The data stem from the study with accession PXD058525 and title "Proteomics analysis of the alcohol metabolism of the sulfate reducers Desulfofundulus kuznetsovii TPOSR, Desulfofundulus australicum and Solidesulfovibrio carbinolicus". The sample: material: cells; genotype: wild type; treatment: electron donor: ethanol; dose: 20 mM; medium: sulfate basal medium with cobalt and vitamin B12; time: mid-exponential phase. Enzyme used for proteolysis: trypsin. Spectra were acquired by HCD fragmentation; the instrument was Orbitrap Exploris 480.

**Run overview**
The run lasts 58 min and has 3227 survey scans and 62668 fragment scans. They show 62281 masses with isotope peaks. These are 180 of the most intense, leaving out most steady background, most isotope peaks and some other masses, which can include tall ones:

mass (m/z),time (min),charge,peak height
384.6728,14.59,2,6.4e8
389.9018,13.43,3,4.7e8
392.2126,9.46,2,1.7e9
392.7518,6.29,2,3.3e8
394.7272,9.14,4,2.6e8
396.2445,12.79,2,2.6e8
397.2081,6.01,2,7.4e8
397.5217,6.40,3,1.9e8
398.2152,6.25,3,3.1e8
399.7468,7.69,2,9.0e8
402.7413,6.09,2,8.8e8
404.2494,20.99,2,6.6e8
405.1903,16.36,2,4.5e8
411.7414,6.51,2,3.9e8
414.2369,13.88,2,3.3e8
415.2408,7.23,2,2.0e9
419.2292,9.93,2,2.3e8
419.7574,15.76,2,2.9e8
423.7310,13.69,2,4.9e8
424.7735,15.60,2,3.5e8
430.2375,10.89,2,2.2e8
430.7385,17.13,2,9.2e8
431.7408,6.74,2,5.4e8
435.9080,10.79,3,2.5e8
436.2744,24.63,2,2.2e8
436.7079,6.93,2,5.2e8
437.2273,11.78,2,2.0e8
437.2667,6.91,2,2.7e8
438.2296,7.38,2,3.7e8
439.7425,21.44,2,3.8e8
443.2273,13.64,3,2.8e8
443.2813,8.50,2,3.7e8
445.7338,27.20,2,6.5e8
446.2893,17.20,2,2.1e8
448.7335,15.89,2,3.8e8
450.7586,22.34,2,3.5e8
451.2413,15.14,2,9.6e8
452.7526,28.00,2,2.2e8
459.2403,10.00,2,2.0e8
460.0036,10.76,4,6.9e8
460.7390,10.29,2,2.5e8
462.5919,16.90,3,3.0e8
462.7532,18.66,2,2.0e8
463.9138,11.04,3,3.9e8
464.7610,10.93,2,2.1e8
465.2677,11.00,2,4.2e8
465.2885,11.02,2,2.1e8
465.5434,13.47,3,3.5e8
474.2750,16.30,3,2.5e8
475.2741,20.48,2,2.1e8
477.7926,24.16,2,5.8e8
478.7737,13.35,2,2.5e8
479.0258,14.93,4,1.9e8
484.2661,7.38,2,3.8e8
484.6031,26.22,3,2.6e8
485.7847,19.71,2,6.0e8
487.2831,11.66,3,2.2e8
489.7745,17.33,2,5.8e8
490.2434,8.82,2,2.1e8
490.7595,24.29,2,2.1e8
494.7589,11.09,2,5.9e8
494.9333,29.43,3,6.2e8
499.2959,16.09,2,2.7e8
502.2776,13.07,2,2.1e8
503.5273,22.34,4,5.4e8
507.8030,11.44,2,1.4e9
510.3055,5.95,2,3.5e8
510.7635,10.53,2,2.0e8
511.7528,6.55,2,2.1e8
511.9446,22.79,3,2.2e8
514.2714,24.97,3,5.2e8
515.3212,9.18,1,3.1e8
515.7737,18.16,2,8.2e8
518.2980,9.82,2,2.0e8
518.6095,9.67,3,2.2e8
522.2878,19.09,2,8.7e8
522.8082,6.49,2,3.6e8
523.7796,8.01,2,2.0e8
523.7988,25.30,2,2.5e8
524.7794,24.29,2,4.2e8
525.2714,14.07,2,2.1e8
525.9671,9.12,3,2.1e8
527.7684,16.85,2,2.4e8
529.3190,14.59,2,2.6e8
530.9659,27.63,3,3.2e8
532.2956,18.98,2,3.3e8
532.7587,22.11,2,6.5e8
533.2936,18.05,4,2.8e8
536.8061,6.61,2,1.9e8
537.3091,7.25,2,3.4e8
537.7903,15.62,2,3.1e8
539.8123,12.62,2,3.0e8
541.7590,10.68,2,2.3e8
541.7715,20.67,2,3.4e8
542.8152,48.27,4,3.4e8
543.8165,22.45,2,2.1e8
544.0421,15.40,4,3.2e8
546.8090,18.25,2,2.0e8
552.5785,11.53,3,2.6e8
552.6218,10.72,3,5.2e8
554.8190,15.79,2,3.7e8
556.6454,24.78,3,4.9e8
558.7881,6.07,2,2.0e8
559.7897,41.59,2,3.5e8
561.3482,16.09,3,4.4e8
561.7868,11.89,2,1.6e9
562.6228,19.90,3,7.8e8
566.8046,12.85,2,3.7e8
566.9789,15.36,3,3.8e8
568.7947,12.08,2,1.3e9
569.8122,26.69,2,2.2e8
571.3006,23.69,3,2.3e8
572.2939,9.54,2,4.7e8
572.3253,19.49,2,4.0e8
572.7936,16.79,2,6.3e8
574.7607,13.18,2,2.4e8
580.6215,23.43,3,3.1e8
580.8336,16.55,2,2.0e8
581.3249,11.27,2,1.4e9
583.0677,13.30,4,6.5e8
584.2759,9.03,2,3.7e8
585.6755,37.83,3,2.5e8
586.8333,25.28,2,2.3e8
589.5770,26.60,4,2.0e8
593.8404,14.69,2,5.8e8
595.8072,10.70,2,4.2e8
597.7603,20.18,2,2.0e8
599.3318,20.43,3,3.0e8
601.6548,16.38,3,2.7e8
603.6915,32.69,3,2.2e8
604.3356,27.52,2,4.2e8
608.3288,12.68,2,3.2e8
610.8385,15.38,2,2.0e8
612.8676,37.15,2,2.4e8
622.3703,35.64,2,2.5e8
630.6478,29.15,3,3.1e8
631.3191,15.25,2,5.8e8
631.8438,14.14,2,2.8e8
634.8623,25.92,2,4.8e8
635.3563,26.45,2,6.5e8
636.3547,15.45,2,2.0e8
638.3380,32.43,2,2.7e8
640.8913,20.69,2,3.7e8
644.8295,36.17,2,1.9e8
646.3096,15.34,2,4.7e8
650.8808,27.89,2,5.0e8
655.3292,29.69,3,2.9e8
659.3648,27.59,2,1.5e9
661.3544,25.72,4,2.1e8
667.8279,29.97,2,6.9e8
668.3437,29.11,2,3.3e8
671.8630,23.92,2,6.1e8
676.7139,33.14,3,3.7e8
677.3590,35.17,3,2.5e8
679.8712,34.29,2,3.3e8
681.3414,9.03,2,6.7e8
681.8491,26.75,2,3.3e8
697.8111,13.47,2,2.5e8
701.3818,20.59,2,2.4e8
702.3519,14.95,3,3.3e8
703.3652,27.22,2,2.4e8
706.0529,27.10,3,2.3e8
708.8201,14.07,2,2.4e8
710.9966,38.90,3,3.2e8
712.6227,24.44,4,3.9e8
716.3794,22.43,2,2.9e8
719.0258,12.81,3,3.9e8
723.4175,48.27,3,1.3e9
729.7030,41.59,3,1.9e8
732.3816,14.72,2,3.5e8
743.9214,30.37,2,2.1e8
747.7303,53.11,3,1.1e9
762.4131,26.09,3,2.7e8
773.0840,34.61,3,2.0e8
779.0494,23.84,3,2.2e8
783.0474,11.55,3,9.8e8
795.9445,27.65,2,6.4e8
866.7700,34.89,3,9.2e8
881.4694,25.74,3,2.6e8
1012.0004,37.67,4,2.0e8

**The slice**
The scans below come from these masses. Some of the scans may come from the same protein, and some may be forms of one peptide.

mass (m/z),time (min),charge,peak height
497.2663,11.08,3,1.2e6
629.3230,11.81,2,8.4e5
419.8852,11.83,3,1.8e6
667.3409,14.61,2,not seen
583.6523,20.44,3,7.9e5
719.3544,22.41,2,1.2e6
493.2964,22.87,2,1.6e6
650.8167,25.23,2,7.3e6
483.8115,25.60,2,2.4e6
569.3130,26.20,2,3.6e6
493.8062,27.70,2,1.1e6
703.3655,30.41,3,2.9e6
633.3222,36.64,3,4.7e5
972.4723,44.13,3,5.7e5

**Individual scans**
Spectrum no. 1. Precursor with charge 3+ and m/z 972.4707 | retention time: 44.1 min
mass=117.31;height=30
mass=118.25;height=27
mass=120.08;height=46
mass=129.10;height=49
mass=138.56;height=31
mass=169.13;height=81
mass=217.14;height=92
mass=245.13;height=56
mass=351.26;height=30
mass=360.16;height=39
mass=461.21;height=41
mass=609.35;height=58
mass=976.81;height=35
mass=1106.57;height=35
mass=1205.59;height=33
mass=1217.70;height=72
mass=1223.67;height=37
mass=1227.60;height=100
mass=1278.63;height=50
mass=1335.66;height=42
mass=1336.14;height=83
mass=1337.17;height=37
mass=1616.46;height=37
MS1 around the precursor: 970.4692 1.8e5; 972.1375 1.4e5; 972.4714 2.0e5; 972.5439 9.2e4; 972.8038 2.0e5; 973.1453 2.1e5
Best candidate: no confident match

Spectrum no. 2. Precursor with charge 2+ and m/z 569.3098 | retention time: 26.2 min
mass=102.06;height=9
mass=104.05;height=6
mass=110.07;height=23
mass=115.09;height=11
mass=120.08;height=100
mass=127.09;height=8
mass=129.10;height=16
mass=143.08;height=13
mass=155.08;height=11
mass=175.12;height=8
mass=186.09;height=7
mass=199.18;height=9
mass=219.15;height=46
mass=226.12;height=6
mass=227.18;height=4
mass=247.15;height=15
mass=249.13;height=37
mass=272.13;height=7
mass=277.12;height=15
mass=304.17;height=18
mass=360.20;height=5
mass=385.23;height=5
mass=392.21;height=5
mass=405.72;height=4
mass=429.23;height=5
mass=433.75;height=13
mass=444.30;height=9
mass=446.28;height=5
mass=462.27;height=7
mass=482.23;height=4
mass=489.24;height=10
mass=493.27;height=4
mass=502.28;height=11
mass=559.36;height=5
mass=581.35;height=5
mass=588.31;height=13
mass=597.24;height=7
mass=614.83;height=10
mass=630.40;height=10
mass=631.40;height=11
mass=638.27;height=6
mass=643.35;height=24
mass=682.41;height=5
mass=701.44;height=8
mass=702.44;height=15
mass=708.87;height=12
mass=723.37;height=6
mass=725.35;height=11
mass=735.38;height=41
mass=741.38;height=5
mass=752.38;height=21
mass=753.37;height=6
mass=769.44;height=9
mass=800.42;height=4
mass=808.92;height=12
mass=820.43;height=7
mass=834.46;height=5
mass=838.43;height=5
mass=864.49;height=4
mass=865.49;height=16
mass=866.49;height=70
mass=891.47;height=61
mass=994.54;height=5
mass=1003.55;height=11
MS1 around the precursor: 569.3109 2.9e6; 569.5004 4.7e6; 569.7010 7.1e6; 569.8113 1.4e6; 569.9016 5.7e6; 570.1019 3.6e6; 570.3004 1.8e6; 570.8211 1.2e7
Best candidate: FVGVFVEQGR
Certainty: firm
Protein: Glycosyl transferase (C3Y92_03585, A0A4V0YQI0, Solidesulfovibrio carbinolicus)
Identified fragments: 175.12 y1, 360.20 y3, 489.24 y4, 588.31 y5, 735.38 y6, 834.46 y7, 891.47 y8, 247.15 b2, 304.17 b3, 385.23 b4-H2O, 219.15 a2, 102.06 imm(E), 120.08 imm(F)
Further peaks fit a co-eluting peptide: FEPGPTEDKLILSMGPQHPSTHGVLR, charge 5, m/z 569.50; its peaks: 277.12 b2, 444.30 y4, 581.35 y5, 682.41 y6, 769.44 y7, 866.49 y8, 1003.55 y9

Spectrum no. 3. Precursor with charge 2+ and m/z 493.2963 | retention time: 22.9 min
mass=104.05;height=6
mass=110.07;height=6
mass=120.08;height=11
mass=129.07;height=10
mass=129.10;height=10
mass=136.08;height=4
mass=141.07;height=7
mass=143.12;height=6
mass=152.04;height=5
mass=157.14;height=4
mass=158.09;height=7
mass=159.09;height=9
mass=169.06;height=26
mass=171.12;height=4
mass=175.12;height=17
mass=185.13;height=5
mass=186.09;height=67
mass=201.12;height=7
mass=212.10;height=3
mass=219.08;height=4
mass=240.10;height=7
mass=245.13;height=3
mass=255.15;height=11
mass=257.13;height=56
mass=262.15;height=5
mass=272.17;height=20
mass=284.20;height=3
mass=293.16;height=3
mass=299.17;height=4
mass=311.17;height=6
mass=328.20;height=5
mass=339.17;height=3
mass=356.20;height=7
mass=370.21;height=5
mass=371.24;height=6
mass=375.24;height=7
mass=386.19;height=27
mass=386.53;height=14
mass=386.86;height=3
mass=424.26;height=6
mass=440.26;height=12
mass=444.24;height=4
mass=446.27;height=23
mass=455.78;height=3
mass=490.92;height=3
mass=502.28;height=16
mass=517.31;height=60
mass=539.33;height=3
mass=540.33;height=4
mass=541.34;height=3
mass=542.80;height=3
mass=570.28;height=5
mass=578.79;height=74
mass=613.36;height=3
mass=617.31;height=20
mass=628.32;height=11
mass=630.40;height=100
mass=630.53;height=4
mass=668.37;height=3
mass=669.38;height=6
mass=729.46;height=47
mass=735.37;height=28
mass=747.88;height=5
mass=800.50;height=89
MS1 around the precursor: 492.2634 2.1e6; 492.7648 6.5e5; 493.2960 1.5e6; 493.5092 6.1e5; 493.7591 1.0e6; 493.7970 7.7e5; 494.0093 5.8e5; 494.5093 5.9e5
Best candidate: GQAVLAALSR
Certainty: firm
Protein: Protoporphyrinogen oxidase (C3Y92_18930, A0A4P6I568, Solidesulfovibrio carbinolicus)
Identified fragments: 175.12 y1, 262.15 y2, 375.24 y3, 446.27 y4, 517.31 y5, 630.40 y6, 729.46 y7, 800.50 y8, 186.09 b2, 257.13 b3, 356.20 b4, 245.13 y2-NH3, 613.36 y6-NH3, 455.78 y9-H2O 2+, 169.06 b2-NH3, 240.10 b3-NH3, 339.17 b4-NH3, 158.09 a2, 143.12 internal AV-CO, 157.14 internal LA-CO, 171.12 internal AV, 185.13 internal LA, 201.12 internal LS, 284.20 internal AVL, 299.17 internal QAV

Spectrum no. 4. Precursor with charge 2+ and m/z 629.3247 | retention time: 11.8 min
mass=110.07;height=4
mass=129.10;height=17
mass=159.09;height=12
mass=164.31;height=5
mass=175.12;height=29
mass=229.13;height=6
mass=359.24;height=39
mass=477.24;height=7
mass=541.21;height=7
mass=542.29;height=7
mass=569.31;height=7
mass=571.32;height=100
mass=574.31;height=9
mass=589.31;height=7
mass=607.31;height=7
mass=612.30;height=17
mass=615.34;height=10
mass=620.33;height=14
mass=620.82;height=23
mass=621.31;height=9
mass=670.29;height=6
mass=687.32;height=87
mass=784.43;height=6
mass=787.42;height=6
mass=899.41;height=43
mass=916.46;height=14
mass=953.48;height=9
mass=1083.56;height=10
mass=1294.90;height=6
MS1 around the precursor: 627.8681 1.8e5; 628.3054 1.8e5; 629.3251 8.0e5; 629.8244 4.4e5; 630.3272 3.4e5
Best candidate: WTRQDPDIAR
Certainty: good
Protein: Glycosyl transferase (C3Y92_03585, A0A4V0YQI0, Solidesulfovibrio carbinolicus)
Identified fragments: 175.12 y1, 359.24 y3, 571.32 y5, 687.32 b5, 899.41 b7, 229.13 y2-NH3, 953.48 y8-NH3, 477.24 y8-NH3 2+, 670.29 b5-NH3, 620.82 p-NH3 2+, 159.09 imm(W)

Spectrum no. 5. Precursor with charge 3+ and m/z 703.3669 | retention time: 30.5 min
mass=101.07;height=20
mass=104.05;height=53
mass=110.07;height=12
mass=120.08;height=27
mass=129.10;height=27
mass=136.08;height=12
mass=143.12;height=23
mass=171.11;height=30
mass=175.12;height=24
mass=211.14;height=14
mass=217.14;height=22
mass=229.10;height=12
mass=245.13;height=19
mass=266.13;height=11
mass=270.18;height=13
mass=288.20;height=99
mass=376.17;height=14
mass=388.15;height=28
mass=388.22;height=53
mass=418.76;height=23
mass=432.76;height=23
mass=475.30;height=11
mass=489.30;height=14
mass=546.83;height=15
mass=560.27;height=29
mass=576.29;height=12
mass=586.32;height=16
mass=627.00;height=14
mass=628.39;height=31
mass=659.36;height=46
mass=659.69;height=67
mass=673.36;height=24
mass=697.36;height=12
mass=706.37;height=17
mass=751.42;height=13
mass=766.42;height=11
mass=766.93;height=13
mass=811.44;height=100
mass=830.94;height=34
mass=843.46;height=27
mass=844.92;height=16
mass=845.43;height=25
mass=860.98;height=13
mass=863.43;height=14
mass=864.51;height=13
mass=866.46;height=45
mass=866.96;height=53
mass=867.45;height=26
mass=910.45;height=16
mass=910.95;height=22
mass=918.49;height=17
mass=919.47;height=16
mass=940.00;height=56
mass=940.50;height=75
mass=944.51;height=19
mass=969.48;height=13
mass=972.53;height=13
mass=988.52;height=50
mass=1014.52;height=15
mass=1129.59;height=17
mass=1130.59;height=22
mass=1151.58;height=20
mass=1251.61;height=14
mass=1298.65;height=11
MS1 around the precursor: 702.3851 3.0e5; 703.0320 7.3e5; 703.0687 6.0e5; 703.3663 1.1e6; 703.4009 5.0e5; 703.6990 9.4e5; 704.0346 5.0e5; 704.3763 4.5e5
Best candidate: SGQDVPLLFHNEAAFHLGR
Certainty: good
Close rivals: MPFAEAIRDYGLDKPDIR as its M+1 isotope - speculative
More than one peptide fits the precursor and some of the fragments.
Protein: Glycosyl transferase (C3Y92_03585, A0A4V0YQI0, Solidesulfovibrio carbinolicus)
Identified fragments, taking the likeliest candidate: 175.12 y1, 1014.52 y9, 1151.58 y10, 576.29 y10 2+, 1298.65 y11, 706.37 y12 2+, 811.44 y14 2+, 860.98 y15 2+, 918.49 y16 2+, 388.15 b4, 697.36 b7, 940.50 b9-NH3, 101.07 imm(Q), 110.07 imm(H), 120.08 imm(F)
Further peaks fit a co-eluting peptide: AGHKPLFLLGGATGLIGDPSGK, charge 3, m/z 702.73; its peaks: 266.13 b3, 388.22 y4, 673.36 y7, 843.46 y9, 864.51 b8, 944.51 y10, 1129.59 y13

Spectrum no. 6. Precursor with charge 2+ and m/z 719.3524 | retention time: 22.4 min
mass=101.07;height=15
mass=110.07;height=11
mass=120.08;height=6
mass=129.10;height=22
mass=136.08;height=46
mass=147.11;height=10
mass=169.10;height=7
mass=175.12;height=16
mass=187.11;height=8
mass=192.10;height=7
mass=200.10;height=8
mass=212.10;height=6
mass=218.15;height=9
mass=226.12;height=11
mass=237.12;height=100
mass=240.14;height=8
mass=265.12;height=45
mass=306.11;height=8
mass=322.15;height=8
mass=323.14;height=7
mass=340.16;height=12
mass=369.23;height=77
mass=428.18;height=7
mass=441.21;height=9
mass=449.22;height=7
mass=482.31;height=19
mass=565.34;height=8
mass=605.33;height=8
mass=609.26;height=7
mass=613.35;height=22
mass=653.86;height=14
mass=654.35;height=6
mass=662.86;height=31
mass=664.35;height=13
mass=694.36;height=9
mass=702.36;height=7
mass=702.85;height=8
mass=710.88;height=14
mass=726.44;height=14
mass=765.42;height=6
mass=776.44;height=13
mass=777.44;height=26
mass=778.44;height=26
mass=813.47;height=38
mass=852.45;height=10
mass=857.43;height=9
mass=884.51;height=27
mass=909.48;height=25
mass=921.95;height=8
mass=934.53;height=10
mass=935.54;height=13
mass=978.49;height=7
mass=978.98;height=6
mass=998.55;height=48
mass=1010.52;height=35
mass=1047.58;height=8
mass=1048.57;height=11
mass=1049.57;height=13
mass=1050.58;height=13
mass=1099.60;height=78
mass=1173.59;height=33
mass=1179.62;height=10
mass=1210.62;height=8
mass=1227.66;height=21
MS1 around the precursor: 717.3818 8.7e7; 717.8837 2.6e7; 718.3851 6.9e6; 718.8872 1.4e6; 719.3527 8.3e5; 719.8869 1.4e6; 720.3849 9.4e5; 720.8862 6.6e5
Best candidate: TYYTGSAEAYIAK
Certainty: firm
Protein: Glycosyl transferase (C3Y92_03585, A0A4V0YQI0, Solidesulfovibrio carbinolicus)
Identified fragments: 147.11 y1, 218.15 y2, 565.34 y5, 694.36 y6, 765.42 y7, 852.45 y8, 909.48 y9, 1010.52 y10, 1173.59 y11, 265.12 b2, 428.18 b3, 129.10 y1-H2O, 237.12 a2, 136.08 imm(Y)
Further peaks fit a co-eluting peptide: NPQTNASIMLPPR, charge 2, m/z 719.88; its peaks: 175.12 y1, 212.10 b2, 340.16 b3, 369.23 y3, 441.21 b4, 482.31 y4, 613.35 y5, 726.44 y6, 813.47 y7, 884.51 y8, 998.55 y9, 1099.60 y10, 1227.66 y11

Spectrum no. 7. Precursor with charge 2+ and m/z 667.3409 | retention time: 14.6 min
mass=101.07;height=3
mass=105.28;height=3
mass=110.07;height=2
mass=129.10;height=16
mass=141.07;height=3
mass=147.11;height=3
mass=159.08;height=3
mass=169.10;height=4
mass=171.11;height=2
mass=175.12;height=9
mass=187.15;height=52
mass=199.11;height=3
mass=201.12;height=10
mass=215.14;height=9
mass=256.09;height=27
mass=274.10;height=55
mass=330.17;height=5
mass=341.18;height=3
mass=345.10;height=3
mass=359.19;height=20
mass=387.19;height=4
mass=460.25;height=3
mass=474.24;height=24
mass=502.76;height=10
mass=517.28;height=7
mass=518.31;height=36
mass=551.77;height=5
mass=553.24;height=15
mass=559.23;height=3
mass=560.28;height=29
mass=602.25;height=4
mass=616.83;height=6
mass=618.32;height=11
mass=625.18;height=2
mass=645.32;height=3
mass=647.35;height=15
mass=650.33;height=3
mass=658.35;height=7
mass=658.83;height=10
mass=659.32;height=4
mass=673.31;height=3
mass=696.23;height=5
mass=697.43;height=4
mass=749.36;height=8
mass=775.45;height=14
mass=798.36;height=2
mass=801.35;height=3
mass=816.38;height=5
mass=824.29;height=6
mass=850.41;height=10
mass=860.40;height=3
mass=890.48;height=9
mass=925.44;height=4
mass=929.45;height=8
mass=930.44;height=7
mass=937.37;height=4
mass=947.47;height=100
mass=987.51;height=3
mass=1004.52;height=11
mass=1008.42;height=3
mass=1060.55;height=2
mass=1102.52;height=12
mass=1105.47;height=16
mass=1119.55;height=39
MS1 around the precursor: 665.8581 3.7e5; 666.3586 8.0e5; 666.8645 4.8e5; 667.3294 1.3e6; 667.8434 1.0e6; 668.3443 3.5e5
Best candidate: TIDNDKEPFVR
Certainty: good
Protein: Protoporphyrinogen oxidase (C3Y92_18930, A0A4P6I568, Solidesulfovibrio carbinolicus)
Identified fragments: 175.12 y1, 518.31 y4, 647.35 y5, 775.45 y6, 890.48 y7, 1004.52 y8, 502.76 y8 2+, 1119.55 y9, 560.28 y9 2+, 616.83 y10 2+, 215.14 b2, 330.17 b3, 816.38 b7, 1102.52 y9-NH3, 551.77 y9-NH3 2+, 798.36 b7-H2O, 187.15 a2, 658.83 p-NH3 2+, 345.10 internal DND
Further peaks fit a co-eluting peptide: ASDIPTMTGNAQK, charge 2, m/z 667.33; its peaks: 147.11 y1, 159.08 b2, 274.10 b3, 387.19 b4, 460.25 y4, 517.28 y5, 618.32 y6, 749.36 y7, 850.41 y8, 947.47 y9, 1060.55 y10

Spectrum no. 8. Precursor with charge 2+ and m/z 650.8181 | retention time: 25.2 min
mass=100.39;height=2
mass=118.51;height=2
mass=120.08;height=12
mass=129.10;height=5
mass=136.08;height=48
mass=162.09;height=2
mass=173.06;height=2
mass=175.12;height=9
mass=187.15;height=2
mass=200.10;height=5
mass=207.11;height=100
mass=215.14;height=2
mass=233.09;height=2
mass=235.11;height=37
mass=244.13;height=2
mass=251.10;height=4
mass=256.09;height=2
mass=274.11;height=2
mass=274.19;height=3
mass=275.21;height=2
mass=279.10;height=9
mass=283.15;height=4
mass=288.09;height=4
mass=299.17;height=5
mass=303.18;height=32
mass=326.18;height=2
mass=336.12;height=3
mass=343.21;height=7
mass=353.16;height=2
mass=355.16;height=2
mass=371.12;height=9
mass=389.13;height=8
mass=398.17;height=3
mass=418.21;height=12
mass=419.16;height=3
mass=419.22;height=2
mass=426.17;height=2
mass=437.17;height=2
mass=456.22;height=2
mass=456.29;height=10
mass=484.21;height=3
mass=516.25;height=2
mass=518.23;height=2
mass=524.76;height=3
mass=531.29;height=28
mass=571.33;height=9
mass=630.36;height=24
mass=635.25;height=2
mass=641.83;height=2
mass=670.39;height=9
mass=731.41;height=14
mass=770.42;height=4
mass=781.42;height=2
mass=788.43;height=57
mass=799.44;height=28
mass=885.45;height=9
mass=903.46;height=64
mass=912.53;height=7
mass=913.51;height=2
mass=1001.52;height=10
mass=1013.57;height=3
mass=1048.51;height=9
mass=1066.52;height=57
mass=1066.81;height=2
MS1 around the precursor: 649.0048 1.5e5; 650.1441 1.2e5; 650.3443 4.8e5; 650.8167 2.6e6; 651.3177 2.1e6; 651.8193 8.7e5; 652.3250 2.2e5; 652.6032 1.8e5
Best candidate: SFYDGTVIDGAR
Certainty: firm
Protein: Glycosyl transferase (C3Y92_03585, A0A4V0YQI0, Solidesulfovibrio carbinolicus)
Identified fragments: 175.12 y1, 303.18 y3, 418.21 y4, 531.29 y5, 630.36 y6, 731.41 y7, 788.43 y8, 903.46 y9, 1066.52 y10, 235.11 b2, 398.17 b3, 770.42 y8-H2O, 885.45 y9-H2O, 1048.51 y10-H2O, 524.76 y10-H2O 2+, 207.11 a2, 251.10 internal YD-CO, 279.10 internal YD, 336.12 internal YDG, 437.17 internal YDGT, 120.08 imm(F), 136.08 imm(Y)
Further peaks fit a co-eluting peptide: DGDTIEVDIPAR, charge 2, m/z 650.83; its peaks: 173.06 b2, 288.09 b3, 343.21 y3, 389.13 b4, 456.29 y4, 670.39 y6, 799.44 y7, 1013.57 y9

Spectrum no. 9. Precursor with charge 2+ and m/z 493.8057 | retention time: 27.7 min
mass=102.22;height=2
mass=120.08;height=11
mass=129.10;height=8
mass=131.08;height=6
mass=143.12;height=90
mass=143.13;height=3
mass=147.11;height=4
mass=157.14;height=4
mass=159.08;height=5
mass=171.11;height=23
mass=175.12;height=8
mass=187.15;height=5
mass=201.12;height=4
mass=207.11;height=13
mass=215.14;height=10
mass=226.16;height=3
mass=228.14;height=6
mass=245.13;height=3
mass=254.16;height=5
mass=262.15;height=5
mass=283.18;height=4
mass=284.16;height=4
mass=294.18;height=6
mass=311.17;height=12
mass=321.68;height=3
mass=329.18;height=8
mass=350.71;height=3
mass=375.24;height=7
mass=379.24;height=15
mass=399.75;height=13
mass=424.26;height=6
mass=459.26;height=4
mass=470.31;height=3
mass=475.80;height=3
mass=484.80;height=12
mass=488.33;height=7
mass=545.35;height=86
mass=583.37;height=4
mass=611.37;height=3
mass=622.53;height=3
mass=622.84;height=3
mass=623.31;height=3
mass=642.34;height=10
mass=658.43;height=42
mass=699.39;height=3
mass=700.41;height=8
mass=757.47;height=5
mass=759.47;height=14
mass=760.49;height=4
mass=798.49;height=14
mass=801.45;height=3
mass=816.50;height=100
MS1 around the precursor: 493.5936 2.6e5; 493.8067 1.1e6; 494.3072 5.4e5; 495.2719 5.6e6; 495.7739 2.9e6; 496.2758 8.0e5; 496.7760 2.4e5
Best candidate: GIGTIGLLSR
Certainty: firm
Protein: Glycosyl transferase (C3Y92_03585, A0A4V0YQI0, Solidesulfovibrio carbinolicus)
Identified fragments: 175.12 y1, 262.15 y2, 375.24 y3, 488.33 y4, 545.35 y5, 658.43 y6, 759.47 y7, 816.50 y8, 171.11 b2, 228.14 b3, 329.18 b4, 245.13 y2-NH3, 798.49 y8-H2O, 399.75 y8-H2O 2+, 311.17 b4-H2O, 424.26 b5-H2O, 143.12 a2, 484.80 p-H2O 2+, 131.08 internal GT-CO, 159.08 internal GT, 187.15 internal TI-CO, 201.12 internal LS, 215.14 internal TI

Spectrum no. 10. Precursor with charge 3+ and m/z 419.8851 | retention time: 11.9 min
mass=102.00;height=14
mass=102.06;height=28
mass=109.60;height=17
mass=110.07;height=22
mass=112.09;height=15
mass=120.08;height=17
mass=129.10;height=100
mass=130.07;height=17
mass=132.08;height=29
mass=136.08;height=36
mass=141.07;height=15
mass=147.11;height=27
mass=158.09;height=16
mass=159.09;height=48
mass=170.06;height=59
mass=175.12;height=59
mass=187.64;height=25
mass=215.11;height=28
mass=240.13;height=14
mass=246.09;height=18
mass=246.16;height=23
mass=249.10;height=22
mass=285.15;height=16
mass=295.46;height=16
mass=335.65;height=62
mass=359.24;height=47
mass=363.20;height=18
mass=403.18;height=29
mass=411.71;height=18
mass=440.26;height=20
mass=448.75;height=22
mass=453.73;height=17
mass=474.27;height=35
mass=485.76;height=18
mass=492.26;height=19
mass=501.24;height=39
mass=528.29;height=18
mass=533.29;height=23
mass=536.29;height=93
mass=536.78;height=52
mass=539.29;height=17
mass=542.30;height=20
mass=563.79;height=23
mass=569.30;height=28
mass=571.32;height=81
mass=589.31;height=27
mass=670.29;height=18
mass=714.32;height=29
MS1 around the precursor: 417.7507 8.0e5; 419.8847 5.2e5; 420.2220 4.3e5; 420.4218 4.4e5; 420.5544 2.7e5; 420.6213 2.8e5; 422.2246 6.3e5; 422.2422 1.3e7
Same neutral mass as scan 4, in a different charge state and at about the same time. Recurring here: scan 4's y1, y3 and y5.
Best candidate: WTRQDPDIAR
Certainty: firm
Protein: Glycosyl transferase (C3Y92_03585, A0A4V0YQI0, Solidesulfovibrio carbinolicus)
Identified fragments: 175.12 y1, 246.16 y2, 359.24 y3, 474.27 y4, 571.32 y5, 485.76 y8 2+, 536.29 y9 2+, 158.09 y1-NH3, 670.29 b5-NH3, 335.65 b5-NH3 2+, 501.24 internal TRQD, 112.09 imm(R-NH3), 159.09 imm(W)

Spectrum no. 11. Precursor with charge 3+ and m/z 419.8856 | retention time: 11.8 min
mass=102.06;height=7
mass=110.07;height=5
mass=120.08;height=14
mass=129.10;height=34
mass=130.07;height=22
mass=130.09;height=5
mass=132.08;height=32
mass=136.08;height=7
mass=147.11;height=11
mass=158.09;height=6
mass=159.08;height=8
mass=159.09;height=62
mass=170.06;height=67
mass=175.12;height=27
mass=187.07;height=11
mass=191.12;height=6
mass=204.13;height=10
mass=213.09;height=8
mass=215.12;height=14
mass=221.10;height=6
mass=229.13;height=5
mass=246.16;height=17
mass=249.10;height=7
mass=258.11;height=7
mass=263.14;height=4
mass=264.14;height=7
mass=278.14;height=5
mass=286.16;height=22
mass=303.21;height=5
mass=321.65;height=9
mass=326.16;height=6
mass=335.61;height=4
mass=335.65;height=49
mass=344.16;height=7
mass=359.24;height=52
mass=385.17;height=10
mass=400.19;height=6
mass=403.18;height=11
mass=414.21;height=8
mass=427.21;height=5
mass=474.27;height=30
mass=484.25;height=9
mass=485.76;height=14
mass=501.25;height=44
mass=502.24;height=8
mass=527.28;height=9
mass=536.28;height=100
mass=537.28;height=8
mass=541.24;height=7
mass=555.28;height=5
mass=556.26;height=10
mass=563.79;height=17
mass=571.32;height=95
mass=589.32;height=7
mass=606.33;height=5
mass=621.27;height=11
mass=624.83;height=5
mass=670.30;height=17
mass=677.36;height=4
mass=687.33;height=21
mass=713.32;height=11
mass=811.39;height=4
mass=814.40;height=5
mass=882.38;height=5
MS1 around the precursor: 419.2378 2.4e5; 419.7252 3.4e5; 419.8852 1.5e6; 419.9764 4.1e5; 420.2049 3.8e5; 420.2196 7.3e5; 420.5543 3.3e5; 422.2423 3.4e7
The same neutral mass as scan 4, in a different charge state and at about the same time. The peaks in common include that scan's b5, y1, y3 and y5.
Best candidate: WTRQDPDIAR
Certainty: firm
Protein: Glycosyl transferase (C3Y92_03585, A0A4V0YQI0, Solidesulfovibrio carbinolicus)
Identified fragments: 175.12 y1, 246.16 y2, 359.24 y3, 474.27 y4, 571.32 y5, 286.16 y5 2+, 814.40 y7, 485.76 y8 2+, 536.28 y9 2+, 687.33 b5, 344.16 b5 2+, 158.09 y1-NH3, 229.13 y2-NH3, 527.28 y9-H2O 2+, 427.21 b3-NH3, 555.28 b4-NH3, 278.14 b4-NH3 2+, 670.30 b5-NH3, 335.65 b5-NH3 2+, 882.38 b7-NH3, 414.21 p-NH3 3+, 213.09 internal DP, 400.19 internal RQD, 501.25 internal TRQD, 159.09 imm(W)

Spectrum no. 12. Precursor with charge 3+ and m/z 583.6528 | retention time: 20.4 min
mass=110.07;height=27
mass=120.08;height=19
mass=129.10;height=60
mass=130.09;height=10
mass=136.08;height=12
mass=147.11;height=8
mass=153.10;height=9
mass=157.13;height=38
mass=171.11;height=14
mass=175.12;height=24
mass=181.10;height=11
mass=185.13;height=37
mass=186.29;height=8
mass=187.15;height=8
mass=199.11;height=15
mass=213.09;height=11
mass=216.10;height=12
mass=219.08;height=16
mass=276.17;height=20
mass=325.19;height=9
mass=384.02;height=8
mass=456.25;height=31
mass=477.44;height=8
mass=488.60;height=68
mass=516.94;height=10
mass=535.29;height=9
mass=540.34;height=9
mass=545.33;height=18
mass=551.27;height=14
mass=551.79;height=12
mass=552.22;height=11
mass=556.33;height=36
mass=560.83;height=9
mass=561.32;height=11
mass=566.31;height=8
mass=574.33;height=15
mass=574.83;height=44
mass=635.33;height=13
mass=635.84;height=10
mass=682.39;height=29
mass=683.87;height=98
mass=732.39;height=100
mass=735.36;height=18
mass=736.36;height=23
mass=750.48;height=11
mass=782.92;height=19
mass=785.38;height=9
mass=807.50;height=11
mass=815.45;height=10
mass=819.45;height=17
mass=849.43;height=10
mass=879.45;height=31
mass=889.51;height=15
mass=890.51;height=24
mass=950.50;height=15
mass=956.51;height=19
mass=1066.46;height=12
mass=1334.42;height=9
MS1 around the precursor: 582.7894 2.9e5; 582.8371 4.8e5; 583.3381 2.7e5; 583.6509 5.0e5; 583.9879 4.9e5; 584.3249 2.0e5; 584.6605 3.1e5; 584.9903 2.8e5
Best candidate: ALTPPEALHHHWLAR
Certainty: firm
Protein: Protoporphyrinogen oxidase (C3Y92_18930, A0A4P6I568, Solidesulfovibrio carbinolicus)
Identified fragments: 175.12 y1, 545.33 y4, 682.39 y5, 819.45 y6, 956.51 y7, 535.29 y8 2+, 635.33 y10 2+, 683.87 y11 2+, 732.39 y12 2+, 488.60 y12 3+, 782.92 y13 2+, 185.13 b2, 157.13 a2, 110.07 imm(H)

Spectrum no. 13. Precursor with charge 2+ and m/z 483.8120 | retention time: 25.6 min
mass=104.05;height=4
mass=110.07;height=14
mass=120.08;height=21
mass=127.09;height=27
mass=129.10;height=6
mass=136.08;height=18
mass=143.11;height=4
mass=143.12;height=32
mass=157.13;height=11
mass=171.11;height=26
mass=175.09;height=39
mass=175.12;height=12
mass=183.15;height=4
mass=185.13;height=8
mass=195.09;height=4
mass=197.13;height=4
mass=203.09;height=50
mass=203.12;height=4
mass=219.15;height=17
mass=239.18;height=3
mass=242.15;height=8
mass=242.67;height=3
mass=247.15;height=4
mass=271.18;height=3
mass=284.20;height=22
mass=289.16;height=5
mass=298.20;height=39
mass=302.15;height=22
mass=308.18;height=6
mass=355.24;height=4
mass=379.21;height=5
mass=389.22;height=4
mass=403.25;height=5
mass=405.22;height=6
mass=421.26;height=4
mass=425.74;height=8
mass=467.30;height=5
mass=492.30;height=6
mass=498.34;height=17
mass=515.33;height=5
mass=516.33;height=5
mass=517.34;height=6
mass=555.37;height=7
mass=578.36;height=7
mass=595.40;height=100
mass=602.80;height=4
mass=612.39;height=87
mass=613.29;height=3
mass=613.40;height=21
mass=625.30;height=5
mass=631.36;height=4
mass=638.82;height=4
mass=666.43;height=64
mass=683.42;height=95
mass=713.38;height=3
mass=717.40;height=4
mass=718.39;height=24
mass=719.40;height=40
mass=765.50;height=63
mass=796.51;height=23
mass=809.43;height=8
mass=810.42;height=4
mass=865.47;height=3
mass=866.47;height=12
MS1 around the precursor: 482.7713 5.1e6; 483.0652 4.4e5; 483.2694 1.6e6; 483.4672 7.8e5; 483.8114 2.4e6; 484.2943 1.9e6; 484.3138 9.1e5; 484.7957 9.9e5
Best candidate: GLLAGAPVIR
Certainty: firm
Protein: Protoporphyrinogen oxidase (C3Y92_18930, A0A4P6I568, Solidesulfovibrio carbinolicus)
Identified fragments: 175.12 y1, 555.37 y5, 612.39 y6, 683.42 y7, 796.51 y8, 171.11 b2, 284.20 b3, 355.24 b4, 271.18 y2-NH3, 467.30 y4-NH3, 143.12 a2, 242.15 internal LAG
Further peaks fit a co-eluting peptide: IGHLAPLSTVEHAIYPVSHNQK, charge 5, m/z 483.07; its peaks: 308.18 b3, 389.22 y3, 421.26 b4, 492.30 b5, 809.43 y7

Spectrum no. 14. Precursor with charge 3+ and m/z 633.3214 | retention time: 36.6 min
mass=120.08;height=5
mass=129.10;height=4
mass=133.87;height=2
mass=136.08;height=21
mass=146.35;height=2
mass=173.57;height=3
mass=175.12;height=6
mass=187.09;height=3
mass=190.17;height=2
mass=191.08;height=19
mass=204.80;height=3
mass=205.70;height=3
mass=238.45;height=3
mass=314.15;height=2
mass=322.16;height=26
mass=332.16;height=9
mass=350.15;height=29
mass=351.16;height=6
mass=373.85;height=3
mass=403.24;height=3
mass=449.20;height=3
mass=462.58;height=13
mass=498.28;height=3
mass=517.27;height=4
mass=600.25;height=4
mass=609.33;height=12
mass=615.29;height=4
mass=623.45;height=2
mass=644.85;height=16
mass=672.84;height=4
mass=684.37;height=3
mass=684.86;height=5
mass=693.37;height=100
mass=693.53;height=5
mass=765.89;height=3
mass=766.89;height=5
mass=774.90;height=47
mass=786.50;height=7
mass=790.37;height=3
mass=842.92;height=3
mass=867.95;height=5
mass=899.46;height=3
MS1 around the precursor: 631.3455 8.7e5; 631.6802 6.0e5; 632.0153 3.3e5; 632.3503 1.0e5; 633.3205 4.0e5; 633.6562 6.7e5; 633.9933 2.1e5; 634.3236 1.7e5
Best candidate: YWYPAGGMADLAASLRR
Certainty: good
Protein: Protoporphyrinogen oxidase (C3Y92_18930, A0A4P6I568, Solidesulfovibrio carbinolicus)
Identified fragments: 175.12 y1, 786.50 y7, 609.33 y12 2+, 644.85 y13 2+, 693.37 y14 2+, 462.58 y14 3+, 774.90 y15 2+, 867.95 y16 2+, 350.15 b2, 684.37 y14-H2O 2+, 684.86 y14-NH3 2+, 322.16 a2, 332.16 internal YPA, 136.08 imm(Y)

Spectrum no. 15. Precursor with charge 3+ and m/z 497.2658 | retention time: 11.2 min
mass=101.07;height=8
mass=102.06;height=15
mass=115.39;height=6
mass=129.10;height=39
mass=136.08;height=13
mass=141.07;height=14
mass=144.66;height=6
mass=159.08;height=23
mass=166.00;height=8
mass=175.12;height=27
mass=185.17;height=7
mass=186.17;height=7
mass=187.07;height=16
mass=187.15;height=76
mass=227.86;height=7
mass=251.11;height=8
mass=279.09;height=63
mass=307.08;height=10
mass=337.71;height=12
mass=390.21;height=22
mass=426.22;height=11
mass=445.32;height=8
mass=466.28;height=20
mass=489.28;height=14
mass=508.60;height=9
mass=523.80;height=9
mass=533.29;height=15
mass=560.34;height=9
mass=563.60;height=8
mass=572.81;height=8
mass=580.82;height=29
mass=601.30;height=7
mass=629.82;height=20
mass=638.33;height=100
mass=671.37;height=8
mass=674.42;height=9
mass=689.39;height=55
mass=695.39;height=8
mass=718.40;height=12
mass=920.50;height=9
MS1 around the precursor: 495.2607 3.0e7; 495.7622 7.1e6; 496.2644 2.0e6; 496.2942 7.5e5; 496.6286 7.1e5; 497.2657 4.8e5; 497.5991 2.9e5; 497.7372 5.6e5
Relative to scan 7, the neutral mass is about 156.11 Da heavier. Recurring here: scan 7's y1. Moved by the same mass, divided by the ion's charge: that scan's y4 to 674.42 (y5 here), y8 2+ to 580.82 (y9 2+ here), y9 2+ to 638.33 (y10 2+ here).
Best candidate: TIDNDKEPFVRR
Certainty: firm
Protein: Protoporphyrinogen oxidase (C3Y92_18930, A0A4P6I568, Solidesulfovibrio carbinolicus)
Identified fragments: 175.12 y1, 674.42 y5, 337.71 y5 2+, 466.28 y7 2+, 523.80 y8 2+, 580.82 y9 2+, 638.33 y10 2+, 560.34 y4-NH3, 629.82 y10-NH3 2+, 187.15 a2, 102.06 imm(E)

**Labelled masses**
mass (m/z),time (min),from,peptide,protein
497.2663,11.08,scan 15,TIDNDKEPFVRR,Protoporphyrinogen oxidase (A0A4P6I568)
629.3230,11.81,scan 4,WTRQDPDIAR,Glycosyl transferase (A0A4V0YQI0)
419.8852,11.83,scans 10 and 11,WTRQDPDIAR,Glycosyl transferase (A0A4V0YQI0)
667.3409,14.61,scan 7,TIDNDKEPFVR,Protoporphyrinogen oxidase (A0A4P6I568)
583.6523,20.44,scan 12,ALTPPEALHHHWLAR,Protoporphyrinogen oxidase (A0A4P6I568)
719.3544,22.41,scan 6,TYYTGSAEAYIAK,Glycosyl transferase (A0A4V0YQI0)
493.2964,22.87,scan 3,GQAVLAALSR,Protoporphyrinogen oxidase (A0A4P6I568)
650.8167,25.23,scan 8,SFYDGTVIDGAR,Glycosyl transferase (A0A4V0YQI0)
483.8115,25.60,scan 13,GLLAGAPVIR,Protoporphyrinogen oxidase (A0A4P6I568)
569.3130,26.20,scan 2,FVGVFVEQGR,Glycosyl transferase (A0A4V0YQI0)
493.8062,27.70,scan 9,GIGTIGLLSR,Glycosyl transferase (A0A4V0YQI0)
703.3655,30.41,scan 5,SGQDVPLLFHNEAAFHLGR,Glycosyl transferase (A0A4V0YQI0)
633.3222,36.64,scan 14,YWYPAGGMADLAASLRR,Protoporphyrinogen oxidase (A0A4P6I568)
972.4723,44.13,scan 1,unassigned,-

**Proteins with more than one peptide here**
- Scans 2, 4, 5, 6, 8, 9, 10 and 11: 6 peptides of Glycosyl transferase (C3Y92_03585, A0A4V0YQI0, Solidesulfovibrio carbinolicus). These scans cover residues 132-143, 174-183, 212-230, 236-258 and 266-275 of its 311 residues.
- Scans 3, 7, 12, 13, 14 and 15: 6 peptides of Protoporphyrinogen oxidase (C3Y92_18930, A0A4P6I568, Solidesulfovibrio carbinolicus). These scans cover residues 73-82, 158-172, 176-187, 190-199 and 204-220 of its 795 residues.